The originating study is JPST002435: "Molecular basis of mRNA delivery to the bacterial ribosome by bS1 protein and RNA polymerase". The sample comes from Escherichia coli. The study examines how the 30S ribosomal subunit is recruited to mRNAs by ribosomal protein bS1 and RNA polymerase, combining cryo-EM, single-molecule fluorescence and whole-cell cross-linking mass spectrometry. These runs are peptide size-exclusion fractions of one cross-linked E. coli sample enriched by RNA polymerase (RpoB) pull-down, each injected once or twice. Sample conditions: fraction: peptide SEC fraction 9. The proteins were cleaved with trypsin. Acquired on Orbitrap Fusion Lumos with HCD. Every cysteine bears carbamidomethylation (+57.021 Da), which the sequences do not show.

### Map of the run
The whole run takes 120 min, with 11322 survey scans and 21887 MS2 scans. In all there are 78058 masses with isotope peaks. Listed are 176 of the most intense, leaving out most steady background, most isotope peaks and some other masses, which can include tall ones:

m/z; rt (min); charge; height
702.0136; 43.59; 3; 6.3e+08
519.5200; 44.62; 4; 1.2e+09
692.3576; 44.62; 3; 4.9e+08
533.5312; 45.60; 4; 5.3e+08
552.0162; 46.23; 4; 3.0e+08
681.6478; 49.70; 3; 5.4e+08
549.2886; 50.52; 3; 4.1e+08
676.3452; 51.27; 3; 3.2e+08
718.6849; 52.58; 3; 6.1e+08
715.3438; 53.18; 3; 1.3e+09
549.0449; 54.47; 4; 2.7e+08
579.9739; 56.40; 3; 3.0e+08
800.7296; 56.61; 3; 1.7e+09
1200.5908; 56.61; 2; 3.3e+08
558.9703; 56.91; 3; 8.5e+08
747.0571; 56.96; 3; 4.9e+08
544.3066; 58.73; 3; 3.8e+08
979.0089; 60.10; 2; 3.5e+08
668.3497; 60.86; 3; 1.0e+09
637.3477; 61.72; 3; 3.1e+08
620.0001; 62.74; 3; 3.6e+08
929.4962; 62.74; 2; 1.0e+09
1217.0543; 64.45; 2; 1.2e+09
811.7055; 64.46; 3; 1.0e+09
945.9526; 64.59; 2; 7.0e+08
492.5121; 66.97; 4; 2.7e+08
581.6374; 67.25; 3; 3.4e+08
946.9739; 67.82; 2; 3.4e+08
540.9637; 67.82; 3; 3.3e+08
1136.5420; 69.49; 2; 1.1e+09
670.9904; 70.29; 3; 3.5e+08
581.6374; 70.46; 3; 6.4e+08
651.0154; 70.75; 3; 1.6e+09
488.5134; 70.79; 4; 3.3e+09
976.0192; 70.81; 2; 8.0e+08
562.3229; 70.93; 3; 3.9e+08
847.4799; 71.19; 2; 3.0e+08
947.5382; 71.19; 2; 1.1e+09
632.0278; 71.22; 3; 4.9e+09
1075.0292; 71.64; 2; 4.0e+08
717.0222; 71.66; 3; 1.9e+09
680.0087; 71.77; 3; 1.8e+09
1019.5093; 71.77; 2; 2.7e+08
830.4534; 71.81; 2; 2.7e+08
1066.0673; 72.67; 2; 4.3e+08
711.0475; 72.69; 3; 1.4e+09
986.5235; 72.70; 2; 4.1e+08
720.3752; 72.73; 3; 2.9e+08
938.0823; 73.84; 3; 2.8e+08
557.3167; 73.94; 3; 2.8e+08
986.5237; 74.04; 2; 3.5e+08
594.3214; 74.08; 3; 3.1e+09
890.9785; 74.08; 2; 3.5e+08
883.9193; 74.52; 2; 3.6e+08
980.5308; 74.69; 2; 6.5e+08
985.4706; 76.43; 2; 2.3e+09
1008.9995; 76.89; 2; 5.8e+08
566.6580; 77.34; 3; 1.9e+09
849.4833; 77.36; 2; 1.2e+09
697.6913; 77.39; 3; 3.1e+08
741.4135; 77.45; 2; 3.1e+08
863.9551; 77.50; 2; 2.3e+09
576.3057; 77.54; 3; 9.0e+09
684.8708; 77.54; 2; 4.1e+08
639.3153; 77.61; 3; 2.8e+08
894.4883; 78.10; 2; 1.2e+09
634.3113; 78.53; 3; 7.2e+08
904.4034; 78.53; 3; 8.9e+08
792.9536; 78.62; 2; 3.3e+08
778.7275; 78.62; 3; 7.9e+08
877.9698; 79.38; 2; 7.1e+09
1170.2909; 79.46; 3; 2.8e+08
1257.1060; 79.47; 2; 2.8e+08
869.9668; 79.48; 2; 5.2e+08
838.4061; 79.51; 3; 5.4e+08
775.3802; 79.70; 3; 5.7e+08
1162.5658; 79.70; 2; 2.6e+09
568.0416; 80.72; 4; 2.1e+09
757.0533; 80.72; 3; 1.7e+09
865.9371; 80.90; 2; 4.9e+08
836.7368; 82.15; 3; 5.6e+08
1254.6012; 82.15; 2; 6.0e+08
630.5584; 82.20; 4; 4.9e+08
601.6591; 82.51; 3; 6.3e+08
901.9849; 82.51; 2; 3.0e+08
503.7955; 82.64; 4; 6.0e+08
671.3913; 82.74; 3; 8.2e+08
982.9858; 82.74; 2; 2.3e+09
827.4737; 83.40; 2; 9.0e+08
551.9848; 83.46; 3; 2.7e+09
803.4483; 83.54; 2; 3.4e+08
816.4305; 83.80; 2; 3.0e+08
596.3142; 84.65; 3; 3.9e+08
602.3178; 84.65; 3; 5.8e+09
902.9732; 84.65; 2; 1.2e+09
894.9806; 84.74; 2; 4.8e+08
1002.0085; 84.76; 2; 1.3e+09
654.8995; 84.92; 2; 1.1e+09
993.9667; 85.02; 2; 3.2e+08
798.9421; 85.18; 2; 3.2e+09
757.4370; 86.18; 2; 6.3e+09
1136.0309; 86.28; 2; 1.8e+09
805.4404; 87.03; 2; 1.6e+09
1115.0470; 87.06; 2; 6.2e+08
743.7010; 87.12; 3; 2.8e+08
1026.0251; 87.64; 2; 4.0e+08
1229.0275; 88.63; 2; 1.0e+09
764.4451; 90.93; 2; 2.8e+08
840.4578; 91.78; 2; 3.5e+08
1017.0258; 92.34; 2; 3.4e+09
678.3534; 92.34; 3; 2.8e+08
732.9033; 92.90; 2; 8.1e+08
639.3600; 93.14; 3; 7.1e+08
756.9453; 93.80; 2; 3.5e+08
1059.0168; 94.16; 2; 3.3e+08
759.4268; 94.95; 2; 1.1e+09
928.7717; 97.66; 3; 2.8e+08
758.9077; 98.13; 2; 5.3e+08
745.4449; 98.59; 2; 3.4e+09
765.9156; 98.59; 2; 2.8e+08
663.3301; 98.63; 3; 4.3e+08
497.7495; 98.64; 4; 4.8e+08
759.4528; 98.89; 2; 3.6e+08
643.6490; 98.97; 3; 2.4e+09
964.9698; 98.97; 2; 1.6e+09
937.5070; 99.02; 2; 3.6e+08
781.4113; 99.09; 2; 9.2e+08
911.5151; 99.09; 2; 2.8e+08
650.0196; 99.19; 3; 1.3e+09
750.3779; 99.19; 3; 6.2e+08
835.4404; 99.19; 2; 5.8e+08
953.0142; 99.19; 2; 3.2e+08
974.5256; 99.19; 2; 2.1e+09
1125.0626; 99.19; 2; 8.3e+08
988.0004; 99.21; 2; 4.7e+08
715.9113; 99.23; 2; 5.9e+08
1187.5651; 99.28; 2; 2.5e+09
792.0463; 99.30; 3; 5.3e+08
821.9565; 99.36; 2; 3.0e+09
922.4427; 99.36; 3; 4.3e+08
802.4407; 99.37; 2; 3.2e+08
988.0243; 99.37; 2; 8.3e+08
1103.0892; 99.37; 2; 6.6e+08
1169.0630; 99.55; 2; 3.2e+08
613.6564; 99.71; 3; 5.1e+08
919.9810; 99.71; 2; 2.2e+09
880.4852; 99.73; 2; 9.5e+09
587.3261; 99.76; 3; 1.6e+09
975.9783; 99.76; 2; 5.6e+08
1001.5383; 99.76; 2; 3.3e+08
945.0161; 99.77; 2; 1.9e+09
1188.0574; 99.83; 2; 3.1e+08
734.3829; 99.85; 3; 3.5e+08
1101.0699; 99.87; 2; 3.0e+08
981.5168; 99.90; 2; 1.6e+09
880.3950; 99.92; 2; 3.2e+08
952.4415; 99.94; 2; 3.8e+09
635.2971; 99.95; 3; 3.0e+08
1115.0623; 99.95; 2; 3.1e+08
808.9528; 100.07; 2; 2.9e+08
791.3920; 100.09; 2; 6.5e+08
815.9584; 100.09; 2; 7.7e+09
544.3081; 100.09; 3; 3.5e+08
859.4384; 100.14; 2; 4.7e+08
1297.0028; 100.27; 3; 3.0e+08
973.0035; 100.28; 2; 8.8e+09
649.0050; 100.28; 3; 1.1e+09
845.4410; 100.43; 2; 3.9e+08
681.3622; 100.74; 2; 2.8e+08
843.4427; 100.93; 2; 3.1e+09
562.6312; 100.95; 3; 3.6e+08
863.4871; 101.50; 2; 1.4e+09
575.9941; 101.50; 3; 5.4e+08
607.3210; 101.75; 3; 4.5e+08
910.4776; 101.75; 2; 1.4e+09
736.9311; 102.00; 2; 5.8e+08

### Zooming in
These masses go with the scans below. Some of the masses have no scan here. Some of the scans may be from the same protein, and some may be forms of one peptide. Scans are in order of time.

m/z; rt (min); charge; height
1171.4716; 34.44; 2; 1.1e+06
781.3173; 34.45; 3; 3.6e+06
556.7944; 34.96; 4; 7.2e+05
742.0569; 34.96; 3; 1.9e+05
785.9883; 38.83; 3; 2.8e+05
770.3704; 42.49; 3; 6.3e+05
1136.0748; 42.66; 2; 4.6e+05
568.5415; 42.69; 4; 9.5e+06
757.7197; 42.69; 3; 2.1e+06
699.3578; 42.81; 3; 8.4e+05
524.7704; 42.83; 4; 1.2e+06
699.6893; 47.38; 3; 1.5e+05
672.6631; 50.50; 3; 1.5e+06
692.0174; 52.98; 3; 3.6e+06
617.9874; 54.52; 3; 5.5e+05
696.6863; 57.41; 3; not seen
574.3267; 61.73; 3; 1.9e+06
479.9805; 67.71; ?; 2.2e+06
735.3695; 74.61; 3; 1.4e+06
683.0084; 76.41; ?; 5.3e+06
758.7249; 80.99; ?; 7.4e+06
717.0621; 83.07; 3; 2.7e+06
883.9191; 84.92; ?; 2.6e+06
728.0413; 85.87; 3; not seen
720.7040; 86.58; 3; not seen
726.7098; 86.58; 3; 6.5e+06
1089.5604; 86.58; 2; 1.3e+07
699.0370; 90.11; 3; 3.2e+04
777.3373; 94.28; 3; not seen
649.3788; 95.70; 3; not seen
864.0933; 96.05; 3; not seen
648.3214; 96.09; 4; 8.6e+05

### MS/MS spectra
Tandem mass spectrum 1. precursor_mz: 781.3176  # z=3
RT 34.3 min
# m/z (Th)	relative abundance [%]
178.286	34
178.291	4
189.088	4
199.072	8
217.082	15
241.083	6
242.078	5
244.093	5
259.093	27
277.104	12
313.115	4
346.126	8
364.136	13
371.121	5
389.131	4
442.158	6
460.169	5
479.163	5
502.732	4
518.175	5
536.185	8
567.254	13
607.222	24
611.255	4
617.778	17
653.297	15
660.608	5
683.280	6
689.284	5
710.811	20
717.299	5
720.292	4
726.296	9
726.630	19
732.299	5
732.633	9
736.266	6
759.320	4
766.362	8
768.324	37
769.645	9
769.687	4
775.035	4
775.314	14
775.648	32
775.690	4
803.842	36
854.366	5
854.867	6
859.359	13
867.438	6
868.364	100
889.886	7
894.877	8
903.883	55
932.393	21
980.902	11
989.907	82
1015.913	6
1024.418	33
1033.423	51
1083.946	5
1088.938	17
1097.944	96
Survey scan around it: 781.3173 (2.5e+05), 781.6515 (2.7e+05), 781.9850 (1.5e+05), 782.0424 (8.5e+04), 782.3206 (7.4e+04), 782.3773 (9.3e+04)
Ions assigned: y2 (277.104) | y3 (364.136) | y4 (479.163) | y5 (536.185) | y6 (607.222) | y7 (736.266) | b8++ (502.732) | b9++ (567.254) | b10++ (617.778) | b11++ (653.297) | b12++ (710.811) | b13++ (768.324) | b14++ (803.842) | b15++ (868.364) | b16++ (903.883) | b17++ (932.393) | b18++ (989.907) | b19++ (1033.423) | b20++ (1097.944) | y2-H2O (259.093) | y3-H2O (346.126) | y5-H2O (518.175) | b13-H2O++ (759.320) | b15-H2O++ (859.359) | b16-H2O++ (894.877) | b18-H2O++ (980.902) | b19-H2O++ (1024.418) | b20-H2O++ (1088.938) | p-H2O+++ (775.314) | p-NH3+++ (775.648) | internal SE-CO (189.088) | internal SE-H2O (199.072) | internal SE (217.082) | internal NE (244.093) | internal GDSE (389.131)
Best match: ERRDDFANETADDAEAGDSEE, probability 99%
Protein: Small ribosomal subunit protein bS6 (rpsF, P0A4D1)

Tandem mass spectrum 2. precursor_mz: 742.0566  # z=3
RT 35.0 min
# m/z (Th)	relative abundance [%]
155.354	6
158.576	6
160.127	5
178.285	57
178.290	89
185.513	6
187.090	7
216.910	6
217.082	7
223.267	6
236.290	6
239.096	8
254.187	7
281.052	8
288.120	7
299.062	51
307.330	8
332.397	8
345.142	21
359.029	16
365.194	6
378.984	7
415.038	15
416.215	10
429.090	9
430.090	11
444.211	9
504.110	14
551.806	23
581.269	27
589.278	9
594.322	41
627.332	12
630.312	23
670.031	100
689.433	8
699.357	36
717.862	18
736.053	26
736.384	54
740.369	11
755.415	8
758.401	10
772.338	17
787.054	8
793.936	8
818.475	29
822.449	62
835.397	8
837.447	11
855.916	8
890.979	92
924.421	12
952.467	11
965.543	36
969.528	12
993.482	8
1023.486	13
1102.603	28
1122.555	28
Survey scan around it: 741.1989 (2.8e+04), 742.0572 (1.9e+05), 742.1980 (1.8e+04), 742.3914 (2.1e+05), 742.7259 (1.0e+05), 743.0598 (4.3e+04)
Ions assigned: y6 (689.433) | y7 (818.475) | y8 (965.543) | y9 (1102.603) | y9++ (551.806) | y14++ (793.936) | y15++ (822.449) | y16++ (890.979) | y19+++ (670.031) | b2 (217.082) | b3 (288.120) | b4 (345.142) | b5 (444.211) | b6 (581.269) | b10 (924.421) | b11 (1023.486) | b12 (1122.555) | b13++ (630.312) | b19-H2O++ (952.467) | a5 (416.215) | p-H2O+++ (736.053) | p-NH3+++ (736.384) | internal AGVH (365.194)
Best match: TDAGVHGTGQVVHFETTALRK, probability 99%
Protein: tRNA pseudouridine synthase A (truA, P07649)

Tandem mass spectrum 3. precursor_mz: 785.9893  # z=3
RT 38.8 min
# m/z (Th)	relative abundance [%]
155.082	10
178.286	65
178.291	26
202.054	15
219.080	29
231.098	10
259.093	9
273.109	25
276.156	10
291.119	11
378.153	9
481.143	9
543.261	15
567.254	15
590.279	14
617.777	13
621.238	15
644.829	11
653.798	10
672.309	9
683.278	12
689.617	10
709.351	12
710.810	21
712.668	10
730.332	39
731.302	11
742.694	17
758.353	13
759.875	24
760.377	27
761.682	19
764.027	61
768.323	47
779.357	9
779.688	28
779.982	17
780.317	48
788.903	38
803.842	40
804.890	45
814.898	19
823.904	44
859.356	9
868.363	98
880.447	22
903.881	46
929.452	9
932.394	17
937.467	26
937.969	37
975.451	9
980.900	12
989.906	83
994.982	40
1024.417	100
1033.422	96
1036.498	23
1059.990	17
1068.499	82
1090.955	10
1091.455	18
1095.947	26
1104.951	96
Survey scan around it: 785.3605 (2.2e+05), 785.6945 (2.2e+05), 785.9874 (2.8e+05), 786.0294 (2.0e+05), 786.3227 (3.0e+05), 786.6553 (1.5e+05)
Against scan 1, the neutral mass is about 14.02 Da heavier. Recurring here: that scan's b12++, b13++, b14++, b15++, b16++, b17++, b18++ and b19++. Moved by the same mass, divided by the ion's charge: scan 1's b20++ to 1104.951, y2 to 291.119, y3 to 378.153, y6 to 621.238.
Ions assigned: y2 (291.119) | y3 (378.153) | y6 (621.238) | b5 (672.309) | b9++ (567.254) | b10++ (617.777) | b12++ (710.810) | b13++ (768.323) | b14++ (803.842) | b15++ (868.363) | b16++ (903.881) | b17++ (932.394) | b18++ (989.906) | b19++ (1033.422) | b20++ (1104.951) | y2-H2O (273.109) | b15-H2O++ (859.356) | b18-H2O++ (980.900) | b19-H2O++ (1024.417) | b20-H2O++ (1095.947) | p-H2O+++ (779.982) | p-NH3+++ (780.317) | internal ET (231.098) | internal RRDD (543.261)
Best match: ERRDDFANETADDAEAGDSE[Methyl]E, probability 75%; else ERRDDFANETADDAEAGDSEE[Methyl], probability 10%
Protein: Small ribosomal subunit protein bS6 (rpsF, P0A4D1)

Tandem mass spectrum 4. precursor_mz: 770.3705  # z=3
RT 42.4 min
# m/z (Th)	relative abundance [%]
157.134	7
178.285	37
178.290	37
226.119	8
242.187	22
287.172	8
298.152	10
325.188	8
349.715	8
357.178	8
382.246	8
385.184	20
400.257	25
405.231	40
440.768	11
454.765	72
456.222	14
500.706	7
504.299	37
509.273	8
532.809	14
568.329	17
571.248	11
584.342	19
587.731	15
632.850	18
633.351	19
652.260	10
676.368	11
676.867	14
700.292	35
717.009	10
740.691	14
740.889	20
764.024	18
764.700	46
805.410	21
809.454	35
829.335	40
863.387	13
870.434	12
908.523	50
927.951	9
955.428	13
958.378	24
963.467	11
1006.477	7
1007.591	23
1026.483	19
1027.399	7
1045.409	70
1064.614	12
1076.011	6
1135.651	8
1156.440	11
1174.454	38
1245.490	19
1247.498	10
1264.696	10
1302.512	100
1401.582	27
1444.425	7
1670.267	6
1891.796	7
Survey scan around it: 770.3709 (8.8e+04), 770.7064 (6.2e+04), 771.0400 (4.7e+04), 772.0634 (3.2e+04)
Ions assigned: y3 (298.152) | y4 (385.184) | y5 (456.222) | y6 (571.248) | y7 (700.292) | y8 (829.335) | y9 (958.378) | y10 (1045.409) | y11 (1174.454) | y11++ (587.731) | y12 (1245.490) | y13 (1302.512) | y14 (1401.582) | y17++ (863.387) | y19++ (955.428) | y21++ (1076.011) | b3 (287.172) | b4 (400.257) | b6 (584.342) | b8 (809.454) | b8++ (405.231) | b9 (908.523) | b9++ (454.765) | b10 (1007.591) | b10++ (504.299) | b11 (1064.614) | b11++ (532.809) | b12 (1135.651) | b12++ (568.329) | b13 (1264.696) | b13++ (632.850) | b14++ (676.368) | b15++ (740.889) | b16++ (805.410) | b20++ (1006.477) | y10-H2O (1027.399) | y11-H2O (1156.440) | b4-H2O (382.246) | p-NH3+++ (764.700) | internal PQ (226.119) | internal KL (242.187) | internal PQV (325.188) | internal VGAE (357.178) | internal PSPQV (509.273) | b13++ isotope (633.351) | b14++ isotope (676.867)
Best match: TGKLPSPQVVGAESEEEDASHAA, probability 99%
Protein: Uncharacterized protein YebG (yebG, P0ACZ1)

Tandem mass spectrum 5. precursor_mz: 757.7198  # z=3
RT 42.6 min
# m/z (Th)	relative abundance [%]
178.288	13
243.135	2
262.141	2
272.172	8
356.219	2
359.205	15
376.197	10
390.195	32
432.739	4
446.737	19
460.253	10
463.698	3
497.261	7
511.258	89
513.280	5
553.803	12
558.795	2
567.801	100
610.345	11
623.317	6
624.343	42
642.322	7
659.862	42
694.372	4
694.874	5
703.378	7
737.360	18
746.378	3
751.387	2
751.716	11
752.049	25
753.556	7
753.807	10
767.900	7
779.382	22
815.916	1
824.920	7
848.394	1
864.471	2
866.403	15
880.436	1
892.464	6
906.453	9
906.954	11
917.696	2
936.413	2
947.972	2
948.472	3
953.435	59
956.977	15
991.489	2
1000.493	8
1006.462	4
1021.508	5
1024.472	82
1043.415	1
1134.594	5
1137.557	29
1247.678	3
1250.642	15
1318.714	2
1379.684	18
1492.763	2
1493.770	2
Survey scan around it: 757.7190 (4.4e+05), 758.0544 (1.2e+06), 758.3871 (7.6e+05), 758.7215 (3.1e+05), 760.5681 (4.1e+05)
Ions assigned: y2 (272.172) | y3 (359.205) | y4 (460.253) | y5 (623.317) | y6 (737.360) | y7 (866.403) | y8 (953.435) | y9 (1024.472) | y10 (1137.557) | y11 (1250.642) | y12 (1379.684) | y13 (1492.763) | b4 (513.280) | b5 (642.322) | b6 (779.382) | b6++ (390.195) | b7 (892.464) | b7++ (446.737) | b8 (1021.508) | b8++ (511.258) | b9 (1134.594) | b9++ (567.801) | b10 (1247.678) | b10++ (624.343) | b11 (1318.714) | b11++ (659.862) | b12++ (703.378) | b13++ (767.900) | b14++ (824.920) | b15++ (906.453) | b16++ (956.977) | b17++ (1000.493) | y7-H2O (848.394) | y8-NH3 (936.413) | y9-H2O (1006.462) | b9-H2O++ (558.795) | b12-H2O++ (694.372) | b14-H2O++ (815.916) | b16-H2O++ (947.972) | b16-NH3++ (948.472) | b17-H2O++ (991.489) | a6 (751.387) | a7 (864.471) | p-H2O+++ (751.716) | p-NH3+++ (752.049) | internal IE (243.135) | internal IEL (356.219) | b12-H2O++ isotope (694.874) | b15++ isotope (906.954) | y13 isotope (1493.770)
Best match: VRQEEHIELIASENYTSPR, probability 99%
Protein: Serine hydroxymethyltransferase (glyA, Q8XA55)

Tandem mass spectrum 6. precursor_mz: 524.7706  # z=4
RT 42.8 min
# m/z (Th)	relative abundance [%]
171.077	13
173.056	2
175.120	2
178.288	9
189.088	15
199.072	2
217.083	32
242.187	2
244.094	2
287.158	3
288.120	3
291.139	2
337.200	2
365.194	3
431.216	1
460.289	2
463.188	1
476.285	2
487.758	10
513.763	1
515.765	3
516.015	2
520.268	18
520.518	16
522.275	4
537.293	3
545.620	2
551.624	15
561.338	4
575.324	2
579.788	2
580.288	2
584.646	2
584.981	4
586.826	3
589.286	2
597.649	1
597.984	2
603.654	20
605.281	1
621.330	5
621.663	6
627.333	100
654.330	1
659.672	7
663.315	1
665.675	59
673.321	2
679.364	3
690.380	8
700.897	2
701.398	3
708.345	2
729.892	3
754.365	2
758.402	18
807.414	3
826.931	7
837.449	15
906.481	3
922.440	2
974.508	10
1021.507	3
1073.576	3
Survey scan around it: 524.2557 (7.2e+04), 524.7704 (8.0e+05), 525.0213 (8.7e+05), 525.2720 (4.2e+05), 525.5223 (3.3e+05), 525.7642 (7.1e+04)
Against scan 2, this peptide measures about 128.09 Da lighter. The peaks in common include that scan's b2 and b3. Shifted by that mass, divided by the ion's charge: that scan's y6 to 561.338 (y5 here), y7 to 690.380 (y6 here), y8 to 837.449 (y7 here), y9 to 974.508 (y8 here), y9++ to 487.758 (y8++ here).
Ions assigned: y1 (175.120) | y4 (460.289) | y5 (561.338) | y6 (690.380) | y7 (837.449) | y8 (974.508) | y8++ (487.758) | y9 (1073.576) | y9++ (537.293) | y10++ (586.826) | y12++ (679.364) | y13++ (729.892) | y14++ (758.402) | y15++ (826.931) | y15+++ (551.624) | y16+++ (584.646) | y17+++ (603.654) | y18+++ (627.333) | y19+++ (665.675) | b2 (217.083) | b3 (288.120) | b6++ (291.139) | b2-H2O (199.072) | a2 (189.088) | p-H2O++++ (520.268) | p-NH3++++ (520.518) | internal DAG (244.094) | internal AGVH (365.194) | y16+++ isotope (584.981)
Best match: TDAGVHGTGQVVHFETTALR, probability 99%
Protein: tRNA pseudouridine synthase A (truA, P07649)

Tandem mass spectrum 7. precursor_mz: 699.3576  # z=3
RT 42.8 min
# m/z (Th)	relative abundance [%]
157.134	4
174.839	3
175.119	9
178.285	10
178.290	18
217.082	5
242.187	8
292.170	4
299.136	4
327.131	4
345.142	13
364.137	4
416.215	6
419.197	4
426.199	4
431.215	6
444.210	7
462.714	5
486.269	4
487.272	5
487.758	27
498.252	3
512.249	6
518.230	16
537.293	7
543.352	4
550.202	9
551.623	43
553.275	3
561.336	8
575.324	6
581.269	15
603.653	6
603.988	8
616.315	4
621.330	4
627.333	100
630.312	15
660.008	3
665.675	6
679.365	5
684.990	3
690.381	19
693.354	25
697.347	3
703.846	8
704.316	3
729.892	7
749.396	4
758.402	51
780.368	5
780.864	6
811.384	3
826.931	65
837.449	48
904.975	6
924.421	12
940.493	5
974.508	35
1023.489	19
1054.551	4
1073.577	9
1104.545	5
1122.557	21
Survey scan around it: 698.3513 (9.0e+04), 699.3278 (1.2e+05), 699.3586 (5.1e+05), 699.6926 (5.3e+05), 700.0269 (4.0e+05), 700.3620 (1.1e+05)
Same neutral mass as scan 6, at another charge and at about the same time. Recurring here: that scan's y9++, y12++, y13++, y14++, y15++, y17+++, y18+++ and y19+++.
Ions assigned: y1 (175.119) | y5 (561.336) | y6 (690.381) | y7 (837.449) | y8 (974.508) | y8++ (487.758) | y9 (1073.577) | y9++ (537.293) | y12++ (679.365) | y13++ (729.892) | y14++ (758.402) | y15++ (826.931) | y17++ (904.975) | y17+++ (603.653) | y18++ (940.493) | y18+++ (627.333) | y19+++ (665.675) | b2 (217.082) | b4 (345.142) | b5 (444.210) | b6 (581.269) | b10 (924.421) | b10++ (462.714) | b11 (1023.489) | b11++ (512.249) | b12 (1122.557) | b13++ (630.312) | b14++ (703.846) | y14-H2O++ (749.396) | b4-H2O (327.131) | b5-H2O (426.199) | b12-H2O (1104.545) | b12-NH3++ (553.275) | a5 (416.215) | p-H2O+++ (693.354) | y17+++ isotope (603.988)
Best match: TDAGVHGTGQVVHFETTALR, probability 99%
Protein: tRNA pseudouridine synthase A (truA, P07649)

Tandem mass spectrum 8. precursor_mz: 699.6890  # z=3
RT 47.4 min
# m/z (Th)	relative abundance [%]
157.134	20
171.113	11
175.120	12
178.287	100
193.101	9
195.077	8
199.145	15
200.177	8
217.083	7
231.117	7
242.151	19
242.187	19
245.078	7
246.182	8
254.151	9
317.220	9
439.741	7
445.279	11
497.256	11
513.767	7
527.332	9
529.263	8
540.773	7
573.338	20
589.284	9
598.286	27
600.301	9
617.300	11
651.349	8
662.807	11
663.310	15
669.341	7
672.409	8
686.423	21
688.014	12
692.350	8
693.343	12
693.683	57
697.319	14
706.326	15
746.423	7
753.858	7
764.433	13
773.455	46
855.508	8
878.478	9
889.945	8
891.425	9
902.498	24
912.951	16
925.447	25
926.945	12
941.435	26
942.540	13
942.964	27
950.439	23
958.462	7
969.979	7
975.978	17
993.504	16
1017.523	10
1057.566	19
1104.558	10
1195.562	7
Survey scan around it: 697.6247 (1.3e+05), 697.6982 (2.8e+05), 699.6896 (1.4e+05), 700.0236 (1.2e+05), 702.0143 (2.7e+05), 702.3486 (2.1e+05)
Ions assigned: y2 (246.182) | y3 (317.220) | y4 (445.279) | y5 (573.338) | y6 (686.423) | y7 (773.455) | y8 (902.498) | y9 (1017.523) | y10 (1104.558) | b6 (651.349) | b7 (764.433) | b8 (878.478) | b8++ (439.741) | b9 (993.504) | b9++ (497.256) | b10++ (540.773) | b11 (1195.562) | b11++ (598.286) | b12++ (662.807) | b13++ (706.326) | b18++ (975.978) | y17-H2O++ (926.945) | b7-H2O (746.423) | b11-H2O++ (589.284) | b13-H2O++ (697.319) | b14-H2O++ (753.858) | p-H2O+++ (693.683) | internal AV (171.113) | internal ES (217.083) | internal LQ (242.151) | internal DE (245.078) | b12++ isotope (663.310)
Best match: ILEHASINDSDESLQQAVK, probability 99%
Protein: Cryptic beta-glucoside bgl operon antiterminator (bglG, P11989)

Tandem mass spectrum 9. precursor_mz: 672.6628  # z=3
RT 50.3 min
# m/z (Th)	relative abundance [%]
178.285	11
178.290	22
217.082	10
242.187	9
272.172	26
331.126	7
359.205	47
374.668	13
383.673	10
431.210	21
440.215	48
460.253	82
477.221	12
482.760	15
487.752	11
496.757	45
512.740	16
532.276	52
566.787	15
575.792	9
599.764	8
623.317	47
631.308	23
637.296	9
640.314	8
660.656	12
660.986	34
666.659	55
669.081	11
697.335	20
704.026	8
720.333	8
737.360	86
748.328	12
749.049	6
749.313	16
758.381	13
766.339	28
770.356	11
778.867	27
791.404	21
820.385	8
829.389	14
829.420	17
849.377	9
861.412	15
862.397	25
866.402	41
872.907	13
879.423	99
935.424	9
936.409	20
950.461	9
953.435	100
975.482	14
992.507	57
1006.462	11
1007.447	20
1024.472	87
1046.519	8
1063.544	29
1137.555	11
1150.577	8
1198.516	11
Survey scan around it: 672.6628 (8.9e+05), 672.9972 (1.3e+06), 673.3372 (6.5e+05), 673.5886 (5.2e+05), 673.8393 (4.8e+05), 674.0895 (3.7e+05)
Against scan 5, the neutral mass is about 255.17 Da lighter. Shared peaks include scan 5's y3, y4, y5, y6, y7, y8, y9 and y10. Moved by the same mass, divided by the ion's charge: that scan's b7 to 637.296 (b5 here), b8 to 766.339 (b6 here), b8++ to 383.673 (b6++ here), b9 to 879.423 (b7 here), b9++ to 440.215 (b7++ here).
Ions assigned: y2 (272.172) | y3 (359.205) | y4 (460.253) | y5 (623.317) | y6 (737.360) | y7 (866.402) | y8 (953.435) | y8++ (477.221) | y9 (1024.472) | y9++ (512.740) | y10 (1137.555) | b5 (637.296) | b6 (766.339) | b6++ (383.673) | b7 (879.423) | b7++ (440.215) | b8 (992.507) | b8++ (496.757) | b9 (1063.544) | b9++ (532.276) | b10 (1150.577) | b10++ (575.792) | b11++ (640.314) | b12++ (697.335) | b13++ (778.867) | b14++ (829.389) | b15++ (872.907) | y6-NH3 (720.333) | y7-NH3 (849.377) | y8-H2O (935.424) | y8-NH3 (936.409) | y9-H2O (1006.462) | y9-NH3 (1007.447) | b6-H2O (748.328) | b6-NH3 (749.313) | b6-H2O++ (374.668) | b7-H2O (861.412) | b7-NH3 (862.397) | b7-H2O++ (431.210) | b8-NH3 (975.482) | b8-H2O++ (487.752) | b9-NH3 (1046.519) | b10-H2O++ (566.787) | b11-H2O++ (631.308) | b13-NH3++ (770.356) | b14-H2O++ (820.385) | p-H2O+++ (666.659) | internal SE (217.082) | internal SEN (331.126)
Best match: QEEHIELIASENYTSPR, probability 99%
Protein: Serine hydroxymethyltransferase (glyA, Q8XA55)

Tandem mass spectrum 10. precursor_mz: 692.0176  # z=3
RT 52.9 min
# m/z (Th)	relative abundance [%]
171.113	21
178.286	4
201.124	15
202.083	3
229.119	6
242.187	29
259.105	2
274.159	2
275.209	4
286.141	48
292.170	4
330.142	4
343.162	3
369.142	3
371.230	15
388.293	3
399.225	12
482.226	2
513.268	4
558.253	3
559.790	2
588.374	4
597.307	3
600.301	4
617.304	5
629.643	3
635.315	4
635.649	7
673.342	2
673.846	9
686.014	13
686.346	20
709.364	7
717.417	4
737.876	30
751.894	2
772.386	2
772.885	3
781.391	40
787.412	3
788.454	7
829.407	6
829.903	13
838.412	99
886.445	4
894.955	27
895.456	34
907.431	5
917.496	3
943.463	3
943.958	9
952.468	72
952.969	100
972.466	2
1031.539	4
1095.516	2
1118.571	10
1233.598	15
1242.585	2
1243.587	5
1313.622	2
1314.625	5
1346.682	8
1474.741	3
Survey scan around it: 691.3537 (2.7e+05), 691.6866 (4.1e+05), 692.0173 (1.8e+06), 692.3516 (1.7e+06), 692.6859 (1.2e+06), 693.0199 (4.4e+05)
Ions assigned: y2 (275.209) | y3 (388.293) | y5 (588.374) | y6 (717.417) | y7 (788.454) | y8 (917.496) | y9 (1031.539) | y10 (1118.571) | y10++ (559.790) | y11 (1233.598) | y11++ (617.304) | y12 (1346.682) | y12++ (673.846) | y13++ (709.364) | y14 (1474.741) | y14++ (737.876) | y15++ (781.391) | y16++ (838.412) | y17++ (894.955) | y18++ (952.468) | y18+++ (635.315) | b2 (171.113) | b3 (286.141) | b4 (399.225) | b5 (513.268) | b6 (600.301) | y15-H2O++ (772.386) | y15-NH3++ (772.885) | y16-H2O++ (829.407) | y16-NH3++ (829.903) | y17-NH3++ (886.445) | y18-H2O++ (943.463) | y18-NH3++ (943.958) | a4 (371.230) | p-H2O+++ (686.014) | p-NH3+++ (686.346) | internal LD-CO (201.124) | internal NS (202.083) | internal LD (229.119) | internal IK (242.187) | internal NSG (259.105) | internal NSGA (330.142) | internal DIN (343.162) | y18+++ isotope (635.649) | y17++ isotope (895.456) | y18++ isotope (952.969)
Best match: GLDINSGALDSNEAEAEIKK, probability 99%
Protein: Uncharacterized HTH-type transcriptional regulator YdjF (ydjF, P77721)

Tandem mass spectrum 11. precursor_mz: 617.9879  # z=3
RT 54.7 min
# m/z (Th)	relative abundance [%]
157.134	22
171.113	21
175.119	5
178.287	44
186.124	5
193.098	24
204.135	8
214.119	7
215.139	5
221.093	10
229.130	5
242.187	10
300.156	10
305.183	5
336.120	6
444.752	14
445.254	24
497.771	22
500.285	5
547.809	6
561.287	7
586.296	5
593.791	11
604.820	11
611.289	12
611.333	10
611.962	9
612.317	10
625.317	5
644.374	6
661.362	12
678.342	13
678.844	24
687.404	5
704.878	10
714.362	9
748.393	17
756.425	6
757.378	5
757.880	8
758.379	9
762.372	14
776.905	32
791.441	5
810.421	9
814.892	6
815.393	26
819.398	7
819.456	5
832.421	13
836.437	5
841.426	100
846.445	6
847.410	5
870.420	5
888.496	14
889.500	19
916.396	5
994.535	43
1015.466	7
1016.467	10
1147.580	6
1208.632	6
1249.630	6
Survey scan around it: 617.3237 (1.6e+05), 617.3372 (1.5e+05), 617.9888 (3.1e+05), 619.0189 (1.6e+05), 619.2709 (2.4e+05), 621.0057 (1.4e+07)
Ions assigned: y2 (204.135) | y9 (994.535) | y9++ (497.771) | y11 (1208.632) | y11++ (604.820) | y12++ (661.362) | y13++ (704.878) | y14++ (748.393) | y15++ (776.905) | y16++ (841.426) | y16+++ (561.287) | b2 (171.113) | b3 (300.156) | y2-H2O (186.124) | y16-H2O++ (832.421) | p-NH3+++ (612.317)
Best match: GIEGSSLDVPE[Methyl]NIVHSGK, probability 25%
Protein: Nucleotide-binding protein YajQ (yajQ, P0A8E9), if the peptide is right

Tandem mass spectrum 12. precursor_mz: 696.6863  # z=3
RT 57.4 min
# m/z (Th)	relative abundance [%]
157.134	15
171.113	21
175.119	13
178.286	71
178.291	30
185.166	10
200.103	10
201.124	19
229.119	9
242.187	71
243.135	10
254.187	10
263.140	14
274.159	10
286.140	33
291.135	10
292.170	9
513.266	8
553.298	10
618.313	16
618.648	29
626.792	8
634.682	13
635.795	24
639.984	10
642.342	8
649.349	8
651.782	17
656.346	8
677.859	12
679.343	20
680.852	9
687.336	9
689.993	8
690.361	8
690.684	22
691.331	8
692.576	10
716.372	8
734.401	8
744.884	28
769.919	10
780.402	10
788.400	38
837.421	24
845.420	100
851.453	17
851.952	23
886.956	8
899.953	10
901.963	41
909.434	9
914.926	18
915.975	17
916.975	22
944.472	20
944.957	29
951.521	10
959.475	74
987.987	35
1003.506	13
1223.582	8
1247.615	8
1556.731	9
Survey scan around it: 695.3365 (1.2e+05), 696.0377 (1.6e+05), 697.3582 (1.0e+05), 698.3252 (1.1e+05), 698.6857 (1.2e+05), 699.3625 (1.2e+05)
Ions assigned: y11 (1247.615) | y12++ (680.852) | y13++ (716.372) | y14++ (744.884) | y15++ (788.400) | y16++ (845.420) | y17++ (901.963) | y18++ (959.475) | y18+++ (639.984) | b2 (171.113) | b3 (286.140) | b5 (513.266) | p-H2O+++ (690.684)
Best match: GLDINSGALDSNEAEAE[Methyl]IKK, probability 10%; else GLDINSGALDSNE[Methyl]AEAEIKK, probability 10%; else GLDINSGALDSNEAE[Methyl]AEIKK, probability 10%
Protein: Uncharacterized HTH-type transcriptional regulator YdjF (ydjF, P77721), if the peptide is right

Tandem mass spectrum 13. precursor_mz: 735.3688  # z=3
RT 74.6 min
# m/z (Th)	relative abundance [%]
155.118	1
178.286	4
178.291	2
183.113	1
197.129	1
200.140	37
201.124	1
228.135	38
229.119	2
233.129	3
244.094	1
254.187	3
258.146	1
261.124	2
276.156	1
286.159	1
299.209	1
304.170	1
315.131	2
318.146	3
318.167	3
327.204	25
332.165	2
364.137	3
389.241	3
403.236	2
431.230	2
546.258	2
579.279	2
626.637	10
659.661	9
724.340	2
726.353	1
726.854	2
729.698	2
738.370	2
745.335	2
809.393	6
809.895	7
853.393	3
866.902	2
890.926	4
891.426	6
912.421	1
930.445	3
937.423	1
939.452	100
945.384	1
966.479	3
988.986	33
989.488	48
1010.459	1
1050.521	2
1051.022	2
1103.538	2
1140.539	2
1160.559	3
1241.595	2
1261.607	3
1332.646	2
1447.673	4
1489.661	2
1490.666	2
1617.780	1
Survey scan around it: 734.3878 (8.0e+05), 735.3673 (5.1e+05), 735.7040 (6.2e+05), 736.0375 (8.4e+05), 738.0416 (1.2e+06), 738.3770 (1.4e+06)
Ions assigned: y2 (276.156) | y3 (389.241) | y6 (738.370) | y7 (853.393) | y8 (966.479) | y9 (1103.538) | y10 (1160.559) | y11 (1261.607) | y12 (1332.646) | y13 (1447.673) | y13++ (724.340) | y15 (1617.780) | y15++ (809.393) | y16++ (890.926) | y17++ (939.452) | y17+++ (626.637) | y18++ (988.986) | y18+++ (659.661) | b2 (228.135) | b3 (327.204) | y2-H2O (258.146) | y17-H2O++ (930.445) | a2 (200.140) | a3 (299.209) | p-NH3+++ (729.698) | internal VP (197.129) | internal ID-CO (201.124) | internal ID (229.119) | internal PY-CO (233.129) | internal PY (261.124) | internal PYG (318.146) | internal PYGI (431.230) | internal PYGID (546.258) | y15++ isotope (809.895) | y16++ isotope (891.426) | y18++ isotope (989.488)
Best match: NIVPYGIDATGHIDYADLEK, probability 99%
Protein: Serine hydroxymethyltransferase (glyA, Q8XA55)

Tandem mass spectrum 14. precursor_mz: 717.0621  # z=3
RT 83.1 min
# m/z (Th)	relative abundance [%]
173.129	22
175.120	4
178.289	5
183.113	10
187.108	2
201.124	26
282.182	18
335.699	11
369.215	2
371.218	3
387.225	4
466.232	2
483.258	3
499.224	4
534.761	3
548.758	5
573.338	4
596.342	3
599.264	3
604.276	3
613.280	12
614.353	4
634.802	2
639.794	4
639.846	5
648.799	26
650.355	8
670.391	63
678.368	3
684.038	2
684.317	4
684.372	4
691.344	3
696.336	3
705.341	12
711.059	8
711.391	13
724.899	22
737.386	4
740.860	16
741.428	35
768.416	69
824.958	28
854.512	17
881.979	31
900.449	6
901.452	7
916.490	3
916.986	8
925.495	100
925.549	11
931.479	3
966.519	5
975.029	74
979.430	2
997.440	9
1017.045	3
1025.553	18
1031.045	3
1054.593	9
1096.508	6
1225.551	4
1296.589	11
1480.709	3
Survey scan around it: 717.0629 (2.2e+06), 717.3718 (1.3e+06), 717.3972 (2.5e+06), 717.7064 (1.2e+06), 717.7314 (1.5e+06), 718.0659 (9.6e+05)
Ions assigned: y1 (175.120) | y10++ (639.846) | y12++ (724.899) | y13++ (768.416) | y14++ (824.958) | y15++ (881.979) | y16++ (925.495) | y17++ (975.029) | y17+++ (650.355) | y18++ (1025.553) | y18+++ (684.038) | b2 (201.124) | b4 (387.225) | b6 (614.353) | y16-H2O++ (916.490) | y16-NH3++ (916.986) | y17-NH3++ (966.519) | y18-NH3++ (1017.045) | b2-H2O (183.113) | b3-H2O (282.182) | b4-H2O (369.215) | b5-H2O (483.258) | b6-H2O (596.342) | a2 (173.129) | p-H2O+++ (711.059) | p-NH3+++ (711.391) | internal VS (187.108) | y18+++ isotope (684.372)
Best match: VTVSNLSGIFQVTEETIRR, probability 99%
Protein: Uncharacterized HTH-type transcriptional regulator YdjF (ydjF, P77721)
Probably mixed in: GPLDHDGFSAVEAIAPGVIER, charge 3, m/z 717.37; its peaks: y5 (573.338) | y6 (670.391) | y7 (741.428) | y8 (854.512) | y9 (925.549) | b10 (997.440) | y10 (1054.593) | b11 (1096.508) | b12 (1225.551) | b13 (1296.589) | b15 (1480.709)

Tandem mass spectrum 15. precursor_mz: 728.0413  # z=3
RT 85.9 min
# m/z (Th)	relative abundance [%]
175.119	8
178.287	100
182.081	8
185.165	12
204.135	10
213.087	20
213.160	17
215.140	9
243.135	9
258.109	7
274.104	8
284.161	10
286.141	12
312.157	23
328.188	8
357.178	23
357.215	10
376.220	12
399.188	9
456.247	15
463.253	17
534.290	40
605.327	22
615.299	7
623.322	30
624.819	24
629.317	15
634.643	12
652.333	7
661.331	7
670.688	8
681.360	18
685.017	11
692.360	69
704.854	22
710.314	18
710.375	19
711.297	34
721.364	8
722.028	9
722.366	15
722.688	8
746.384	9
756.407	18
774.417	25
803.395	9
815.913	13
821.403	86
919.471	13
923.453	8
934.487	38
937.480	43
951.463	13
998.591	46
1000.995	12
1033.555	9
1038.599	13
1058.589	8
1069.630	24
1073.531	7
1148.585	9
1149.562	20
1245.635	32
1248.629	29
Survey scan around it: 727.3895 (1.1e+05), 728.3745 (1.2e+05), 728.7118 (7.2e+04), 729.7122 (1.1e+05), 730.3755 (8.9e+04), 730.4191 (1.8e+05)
Ions assigned: y2 (204.135) | y4 (376.220) | y5 (463.253) | y6 (534.290) | y7 (605.327) | y8 (692.360) | y9 (821.403) | y10 (934.487) | y11 (1033.555) | y12 (1148.585) | y13 (1245.635) | y13++ (623.322) | y14++ (704.854) | b6 (661.331) | b7 (774.417) | b8 (937.480) | b10 (1149.562) | b11 (1248.629) | y9-H2O (803.395) | b7-H2O (756.407) | b8-H2O (919.471) | p-NH3+++ (722.366) | internal VI-CO (185.165) | internal PD (213.087) | internal VI (213.160) | internal TI (215.140) | internal IE (243.135) | internal PDV (312.157) | internal DVI (328.188)
Best match: W[Trp->Kynurenin]LAQGTIYPDVIESAASATGK, probability 85%
Protein: GMP synthase [glutamine-hydrolyzing] (guaA, P04079)

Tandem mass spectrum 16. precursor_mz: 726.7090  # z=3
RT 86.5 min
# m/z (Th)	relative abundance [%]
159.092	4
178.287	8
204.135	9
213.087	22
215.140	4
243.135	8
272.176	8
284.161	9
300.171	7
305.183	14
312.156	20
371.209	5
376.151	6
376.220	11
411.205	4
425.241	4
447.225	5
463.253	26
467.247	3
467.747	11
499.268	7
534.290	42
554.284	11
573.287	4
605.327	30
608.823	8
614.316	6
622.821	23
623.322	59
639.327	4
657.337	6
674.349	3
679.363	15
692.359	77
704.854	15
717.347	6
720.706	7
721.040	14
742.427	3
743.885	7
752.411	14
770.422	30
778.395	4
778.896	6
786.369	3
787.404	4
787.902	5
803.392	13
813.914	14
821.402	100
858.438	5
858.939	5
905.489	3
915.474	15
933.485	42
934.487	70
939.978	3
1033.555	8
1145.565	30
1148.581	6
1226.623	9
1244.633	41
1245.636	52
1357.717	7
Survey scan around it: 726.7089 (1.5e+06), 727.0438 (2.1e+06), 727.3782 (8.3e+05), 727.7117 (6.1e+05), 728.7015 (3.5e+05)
Against scan 15, this peptide measures about 4.00 Da lighter. Shared peaks include that scan's y8, y9, y10, y11, y12, y13, y13++ and y14++. Shifted by that mass: that scan's b6 to 657.337, b7 to 770.422, b8 to 933.485, b10 to 1145.565, b11 to 1244.633.
Ions assigned: y2 (204.135) | y3 (305.183) | y4 (376.220) | y5 (463.253) | y6 (534.290) | y7 (605.327) | y8 (692.359) | y9 (821.402) | y9++ (411.205) | y10 (934.487) | y10++ (467.747) | y11 (1033.555) | y12 (1148.581) | y13 (1245.636) | y13++ (623.322) | y14++ (704.854) | y19++ (939.978) | b2 (300.171) | b3 (371.209) | b4 (499.268) | b6 (657.337) | b7 (770.422) | b8 (933.485) | b10 (1145.565) | b11 (1244.633) | b12 (1357.717) | y8-H2O (674.349) | y9-H2O (803.392) | y13-H2O++ (614.316) | b6-H2O (639.327) | b7-H2O (752.411) | b8-H2O (915.474) | b11-H2O (1226.623) | a2 (272.176) | a7 (742.427) | a8 (905.489) | p-H2O+++ (720.706) | p-NH3+++ (721.040) | internal PD (213.087) | internal TI (215.140) | internal IE (243.135) | internal PDV (312.156) | internal YPD (376.151) | internal PDVI (425.241) | internal PDVIE (554.284) | imm W (159.092)
Best match: WLAQGTIYPDVIESAASATGK, probability 98%
Protein: GMP synthase [glutamine-hydrolyzing] (guaA, P04079)

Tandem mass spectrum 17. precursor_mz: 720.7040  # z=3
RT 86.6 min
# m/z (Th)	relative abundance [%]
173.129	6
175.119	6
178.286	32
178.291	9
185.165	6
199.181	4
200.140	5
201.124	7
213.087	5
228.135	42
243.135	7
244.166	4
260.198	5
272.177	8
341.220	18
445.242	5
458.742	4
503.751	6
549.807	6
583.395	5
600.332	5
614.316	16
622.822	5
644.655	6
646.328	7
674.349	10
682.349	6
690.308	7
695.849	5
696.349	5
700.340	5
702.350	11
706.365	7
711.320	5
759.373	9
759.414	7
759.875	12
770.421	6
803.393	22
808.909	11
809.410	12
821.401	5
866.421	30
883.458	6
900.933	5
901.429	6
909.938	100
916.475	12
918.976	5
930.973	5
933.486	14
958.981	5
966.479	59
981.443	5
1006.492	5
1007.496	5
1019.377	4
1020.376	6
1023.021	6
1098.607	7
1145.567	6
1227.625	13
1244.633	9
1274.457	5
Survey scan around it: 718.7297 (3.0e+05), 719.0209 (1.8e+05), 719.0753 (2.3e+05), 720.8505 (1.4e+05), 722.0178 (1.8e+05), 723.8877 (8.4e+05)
Ions assigned: y5 (445.242) | y8 (674.349) | y9 (803.393) | y10 (916.475) | y10++ (458.742) | y13 (1227.625) | y13++ (614.316) | y14++ (695.849) | y19++ (930.973) | b7 (770.421) | b8 (933.486) | b10 (1145.567) | b11 (1244.633) | a2 (272.177) | y14++ isotope (696.349)
Best match: WLAQGTIYPDVIESAASAT[Dehydrated]GK, probability 20%; else WLAQGTIYPDVIESAAS[Dehydrated]ATGK, probability 15%
Protein: GMP synthase [glutamine-hydrolyzing] (guaA, P04079), if the peptide is right

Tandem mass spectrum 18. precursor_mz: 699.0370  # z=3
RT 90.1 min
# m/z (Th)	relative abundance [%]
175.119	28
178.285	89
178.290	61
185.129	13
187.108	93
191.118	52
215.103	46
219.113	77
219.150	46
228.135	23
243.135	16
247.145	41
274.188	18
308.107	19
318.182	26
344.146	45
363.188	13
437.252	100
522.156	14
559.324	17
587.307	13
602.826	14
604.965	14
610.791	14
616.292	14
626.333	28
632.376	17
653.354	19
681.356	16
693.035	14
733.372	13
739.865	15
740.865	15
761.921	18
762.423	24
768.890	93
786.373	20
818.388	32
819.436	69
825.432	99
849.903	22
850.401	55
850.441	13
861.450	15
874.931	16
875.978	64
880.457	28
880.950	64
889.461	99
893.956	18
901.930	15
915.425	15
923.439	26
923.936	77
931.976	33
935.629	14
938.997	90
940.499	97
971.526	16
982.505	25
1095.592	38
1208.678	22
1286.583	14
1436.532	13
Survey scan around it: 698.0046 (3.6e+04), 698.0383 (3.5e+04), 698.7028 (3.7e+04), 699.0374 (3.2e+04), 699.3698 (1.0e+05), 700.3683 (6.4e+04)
Ions assigned: y3 (363.188) | y12++ (733.372) | y13++ (768.890) | y14++ (825.432) | y15++ (889.461) | y16++ (938.997) | y16+++ (626.333) | b2 (219.113) | b3 (318.182) | b5 (559.324) | y15-H2O++ (880.457) | y15-NH3++ (880.950) | a2 (191.118) | p-H2O+++ (693.035)
Best match: AFVQLADFSHINYIITDK, probability 90%; else DVEIDTNVIIEGNVTLGHR as its M+1 isotope, probability 5%
Protein: Uncharacterized HTH-type transcriptional regulator YdjF (ydjF, P77721)

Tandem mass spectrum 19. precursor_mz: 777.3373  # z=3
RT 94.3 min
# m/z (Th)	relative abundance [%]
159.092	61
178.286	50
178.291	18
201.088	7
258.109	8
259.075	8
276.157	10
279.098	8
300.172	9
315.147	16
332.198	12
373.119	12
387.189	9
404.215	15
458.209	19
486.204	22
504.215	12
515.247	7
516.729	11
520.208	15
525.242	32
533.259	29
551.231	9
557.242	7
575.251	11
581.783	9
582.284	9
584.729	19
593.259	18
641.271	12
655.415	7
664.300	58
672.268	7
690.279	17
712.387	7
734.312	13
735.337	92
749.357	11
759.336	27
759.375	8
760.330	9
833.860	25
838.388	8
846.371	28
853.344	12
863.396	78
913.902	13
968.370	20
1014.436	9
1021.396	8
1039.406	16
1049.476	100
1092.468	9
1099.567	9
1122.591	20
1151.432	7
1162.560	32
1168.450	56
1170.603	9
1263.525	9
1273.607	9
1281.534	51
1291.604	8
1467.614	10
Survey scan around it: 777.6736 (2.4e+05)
Ions assigned: y2 (276.157) | y3 (404.215) | y4 (533.259) | y5 (664.300) | y6 (735.337) | y7 (863.396) | y8 (1049.476) | y8++ (525.242) | y9 (1162.560) | y9++ (581.783) | y10 (1291.604) | y15++ (913.902) | b4 (504.215) | b5 (575.251) | b6 (690.279) | b7 (853.344) | b8 (968.370) | b9 (1039.406) | b10 (1168.450) | b11 (1281.534) | b12 (1467.614) | y3-NH3 (387.189) | y4-H2O (515.247) | y7-NH3 (846.371) | y8-NH3++ (516.729) | y18-NH3++ (1092.468) | b2-H2O (259.075) | b3-H2O (373.119) | b4-H2O (486.204) | b5-H2O (557.242) | b6-H2O (672.268) | b9-H2O (1021.396) | b10-NH3 (1151.432) | b11-H2O (1263.525) | internal AE (201.088) | internal EQ (258.109) | internal DY (279.098) | internal LW (300.172) | internal WQ (315.147) | imm W (159.092) | y9++ isotope (582.284)
Best match: EM[Oxidation]NIADYDAELWQAMEQEK, probability 99%
Protein: Serine hydroxymethyltransferase (glyA, Q8XA55)

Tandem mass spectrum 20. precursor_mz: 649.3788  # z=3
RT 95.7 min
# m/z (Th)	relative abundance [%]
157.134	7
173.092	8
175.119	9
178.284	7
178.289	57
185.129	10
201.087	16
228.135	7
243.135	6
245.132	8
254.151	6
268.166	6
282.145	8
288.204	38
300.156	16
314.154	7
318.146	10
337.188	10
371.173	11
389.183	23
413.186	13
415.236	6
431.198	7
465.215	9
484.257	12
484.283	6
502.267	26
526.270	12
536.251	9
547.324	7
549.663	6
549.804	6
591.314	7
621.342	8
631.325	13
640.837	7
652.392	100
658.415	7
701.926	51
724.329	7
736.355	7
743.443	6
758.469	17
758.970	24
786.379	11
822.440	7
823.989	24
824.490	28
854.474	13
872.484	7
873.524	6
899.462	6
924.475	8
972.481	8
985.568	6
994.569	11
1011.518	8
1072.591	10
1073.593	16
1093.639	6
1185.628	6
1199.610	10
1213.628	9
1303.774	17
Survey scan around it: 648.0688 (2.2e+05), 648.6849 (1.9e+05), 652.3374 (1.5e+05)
Ions assigned: y1 (175.119) | y2 (288.204) | y8 (994.569) | y9 (1093.639) | y9++ (547.324) | y11 (1303.774) | y11++ (652.392) | y12++ (701.926) | y13++ (758.469) | y14++ (823.989) | y14+++ (549.663) | y15++ (873.524) | b2 (201.087) | b3 (300.156) | b4 (431.198) | b3-H2O (282.145) | b4-H2O (413.186) | b5-H2O (526.270) | a2 (173.092) | internal MI (245.132) | internal AVMI (415.236) | y13++ isotope (758.970) | y14++ isotope (824.490)
Best match: EAVMIVPIVDDHLILIR, probability 99%
Protein: ADP compounds hydrolase NudE (nudE, P45799)

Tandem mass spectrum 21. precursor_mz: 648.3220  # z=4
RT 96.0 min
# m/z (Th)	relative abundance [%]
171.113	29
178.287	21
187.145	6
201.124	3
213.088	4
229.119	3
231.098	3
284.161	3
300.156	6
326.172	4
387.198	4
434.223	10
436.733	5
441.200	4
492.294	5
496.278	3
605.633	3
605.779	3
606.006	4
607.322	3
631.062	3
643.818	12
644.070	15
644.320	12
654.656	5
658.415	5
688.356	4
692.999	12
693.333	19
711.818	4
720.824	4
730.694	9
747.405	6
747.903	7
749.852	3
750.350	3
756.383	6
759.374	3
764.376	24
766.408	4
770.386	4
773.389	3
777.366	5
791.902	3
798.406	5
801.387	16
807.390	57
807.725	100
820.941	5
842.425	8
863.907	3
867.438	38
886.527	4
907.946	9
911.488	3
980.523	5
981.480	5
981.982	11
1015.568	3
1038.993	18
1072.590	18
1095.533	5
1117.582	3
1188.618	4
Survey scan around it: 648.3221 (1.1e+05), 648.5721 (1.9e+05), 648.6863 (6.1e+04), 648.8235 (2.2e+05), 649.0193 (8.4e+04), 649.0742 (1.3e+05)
Ions assigned: y4 (492.294) | y5 (607.322) | y6 (770.386) | y7 (867.438) | y7++ (434.223) | y8 (980.523) | y9 (1117.582) | y10 (1188.618) | y12++ (756.383) | y13++ (791.902) | y14++ (842.425) | y15++ (907.946) | y15+++ (605.633) | y16++ (981.480) | y16+++ (654.656) | y17++ (1038.993) | y17+++ (692.999) | y18++ (1095.533) | y18+++ (730.694) | y19+++ (764.376) | y20+++ (807.390) | b2 (171.113) | b3 (300.156) | b5-H2O (496.278) | p-H2O++++ (643.818) | p-NH3++++ (644.070) | internal VE-CO (201.124) | internal ET-H2O (213.088) | internal VE (229.119) | internal ET (231.098) | p-NH3++++ isotope (644.320) | y17+++ isotope (693.333) | y20+++ isotope (807.725) | y16++ isotope (981.982)
Best match: AVETIDFMTAHWAHLPYDFLGR, probability 99%
Protein: GMP synthase [glutamine-hydrolyzing] (guaA, P04079)

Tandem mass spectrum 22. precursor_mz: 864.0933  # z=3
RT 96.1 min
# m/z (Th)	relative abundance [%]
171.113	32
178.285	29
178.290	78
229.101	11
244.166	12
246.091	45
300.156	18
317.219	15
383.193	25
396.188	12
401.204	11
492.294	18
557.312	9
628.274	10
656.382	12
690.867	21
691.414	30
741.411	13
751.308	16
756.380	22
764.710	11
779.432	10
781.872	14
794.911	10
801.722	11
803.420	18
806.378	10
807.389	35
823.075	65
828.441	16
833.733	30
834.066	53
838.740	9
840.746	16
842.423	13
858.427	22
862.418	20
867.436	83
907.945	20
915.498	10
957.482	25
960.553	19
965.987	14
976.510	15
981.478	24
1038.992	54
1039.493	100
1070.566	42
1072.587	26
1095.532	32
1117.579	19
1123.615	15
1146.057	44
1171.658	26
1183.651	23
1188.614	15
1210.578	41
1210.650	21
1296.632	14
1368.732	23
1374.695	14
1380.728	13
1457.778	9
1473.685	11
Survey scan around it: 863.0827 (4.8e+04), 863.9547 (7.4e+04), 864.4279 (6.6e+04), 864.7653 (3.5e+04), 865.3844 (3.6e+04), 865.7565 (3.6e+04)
The same neutral mass as scan 21, in a different charge state and at about the same time. The peaks in common include that scan's y10, y12++, y14++, y15++, y16++, y17++, y18++ and y20+++.
Ions assigned: y4 (492.294) | y7 (867.436) | y9 (1117.579) | y10 (1188.614) | y11 (1374.695) | y12++ (756.380) | y14++ (842.423) | y15++ (907.945) | y16++ (981.478) | y17++ (1038.992) | y18++ (1095.532) | y19++ (1146.057) | y20++ (1210.578) | y20+++ (807.389) | b2 (171.113) | b3 (300.156) | b4 (401.204) | b13 (1473.685) | b15++ (862.418) | b4-H2O (383.193) | y17++ isotope (1039.493)
Best match: AVETIDFMTAHWAHLPYDFLGR, probability 99%
Protein: GMP synthase [glutamine-hydrolyzing] (guaA, P04079)

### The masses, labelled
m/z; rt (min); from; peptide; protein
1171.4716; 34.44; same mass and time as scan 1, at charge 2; ERRDDFANETADDAEAGDSEE; rpsF
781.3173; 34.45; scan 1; ERRDDFANETADDAEAGDSEE; rpsF
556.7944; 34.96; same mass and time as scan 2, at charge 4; TDAGVHGTGQVVHFETTALRK; truA
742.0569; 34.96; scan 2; TDAGVHGTGQVVHFETTALRK; truA
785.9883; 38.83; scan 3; ERRDDFANETADDAEAGDSE[Methyl]E (site uncertain); rpsF
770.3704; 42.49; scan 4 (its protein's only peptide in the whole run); TGKLPSPQVVGAESEEEDASHAA; yebG (rests on one peptide)
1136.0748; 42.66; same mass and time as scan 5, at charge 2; VRQEEHIELIASENYTSPR; glyA
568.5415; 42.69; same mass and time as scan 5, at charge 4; VRQEEHIELIASENYTSPR; glyA
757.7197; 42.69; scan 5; VRQEEHIELIASENYTSPR; glyA
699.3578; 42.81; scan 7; TDAGVHGTGQVVHFETTALR; truA
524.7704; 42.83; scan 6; TDAGVHGTGQVVHFETTALR; truA
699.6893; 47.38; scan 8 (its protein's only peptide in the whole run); ILEHASINDSDESLQQAVK; bglG (rests on one peptide)
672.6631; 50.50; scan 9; QEEHIELIASENYTSPR; glyA
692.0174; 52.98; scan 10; GLDINSGALDSNEAEAEIKK; ydjF
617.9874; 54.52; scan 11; GIEGSSLDVPE[Methyl]NIVHSGK (only a guess); yajQ, if the peptide is right
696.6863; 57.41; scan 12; GLDINSGALDSNEAEAE[Methyl]IKK (only a guess); ydjF, if the peptide is right
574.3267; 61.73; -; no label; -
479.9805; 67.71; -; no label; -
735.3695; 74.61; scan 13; NIVPYGIDATGHIDYADLEK; glyA
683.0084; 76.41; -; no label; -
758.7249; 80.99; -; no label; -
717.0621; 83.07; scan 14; VTVSNLSGIFQVTEETIRR; ydjF
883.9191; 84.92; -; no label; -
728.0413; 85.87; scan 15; W[Trp->Kynurenin]LAQGTIYPDVIESAASATGK; guaA
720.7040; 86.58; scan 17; WLAQGTIYPDVIESAASAT[Dehydrated]GK (only a guess); guaA, if the peptide is right
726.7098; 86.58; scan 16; WLAQGTIYPDVIESAASATGK; guaA
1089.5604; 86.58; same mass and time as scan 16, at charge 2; WLAQGTIYPDVIESAASATGK; guaA
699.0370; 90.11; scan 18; AFVQLADFSHINYIITDK; ydjF
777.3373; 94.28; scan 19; EM[Oxidation]NIADYDAELWQAMEQEK; glyA
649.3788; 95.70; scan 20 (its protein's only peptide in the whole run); EAVMIVPIVDDHLILIR; nudE (rests on one peptide)
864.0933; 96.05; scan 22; AVETIDFMTAHWAHLPYDFLGR; guaA
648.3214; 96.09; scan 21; AVETIDFMTAHWAHLPYDFLGR; guaA

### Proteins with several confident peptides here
- Scans 2, 6 and 7: 2 peptides of tRNA pseudouridine synthase A (truA, P07649). These scans cover residues 59-79 of its 270 residues.
- Scans 5, 9, 13 and 19: 4 peptides of Serine hydroxymethyltransferase (glyA, Q8XA55). These scans cover residues 5-42 and 141-160 of its 417 residues.
- Scans 10, 14 and 18: 3 peptides of Uncharacterized HTH-type transcriptional regulator YdjF (ydjF, P77721). These scans cover residues 20-38, 175-194 and 216-233 of its 252 residues. Scan 12 may belong here too.
- Scans 15, 16, 21 and 22: 2 peptides of GMP synthase [glutamine-hydrolyzing] (guaA, P04079). These scans cover residues 331-351 and 474-495 of its 525 residues. Scan 17 may belong here too.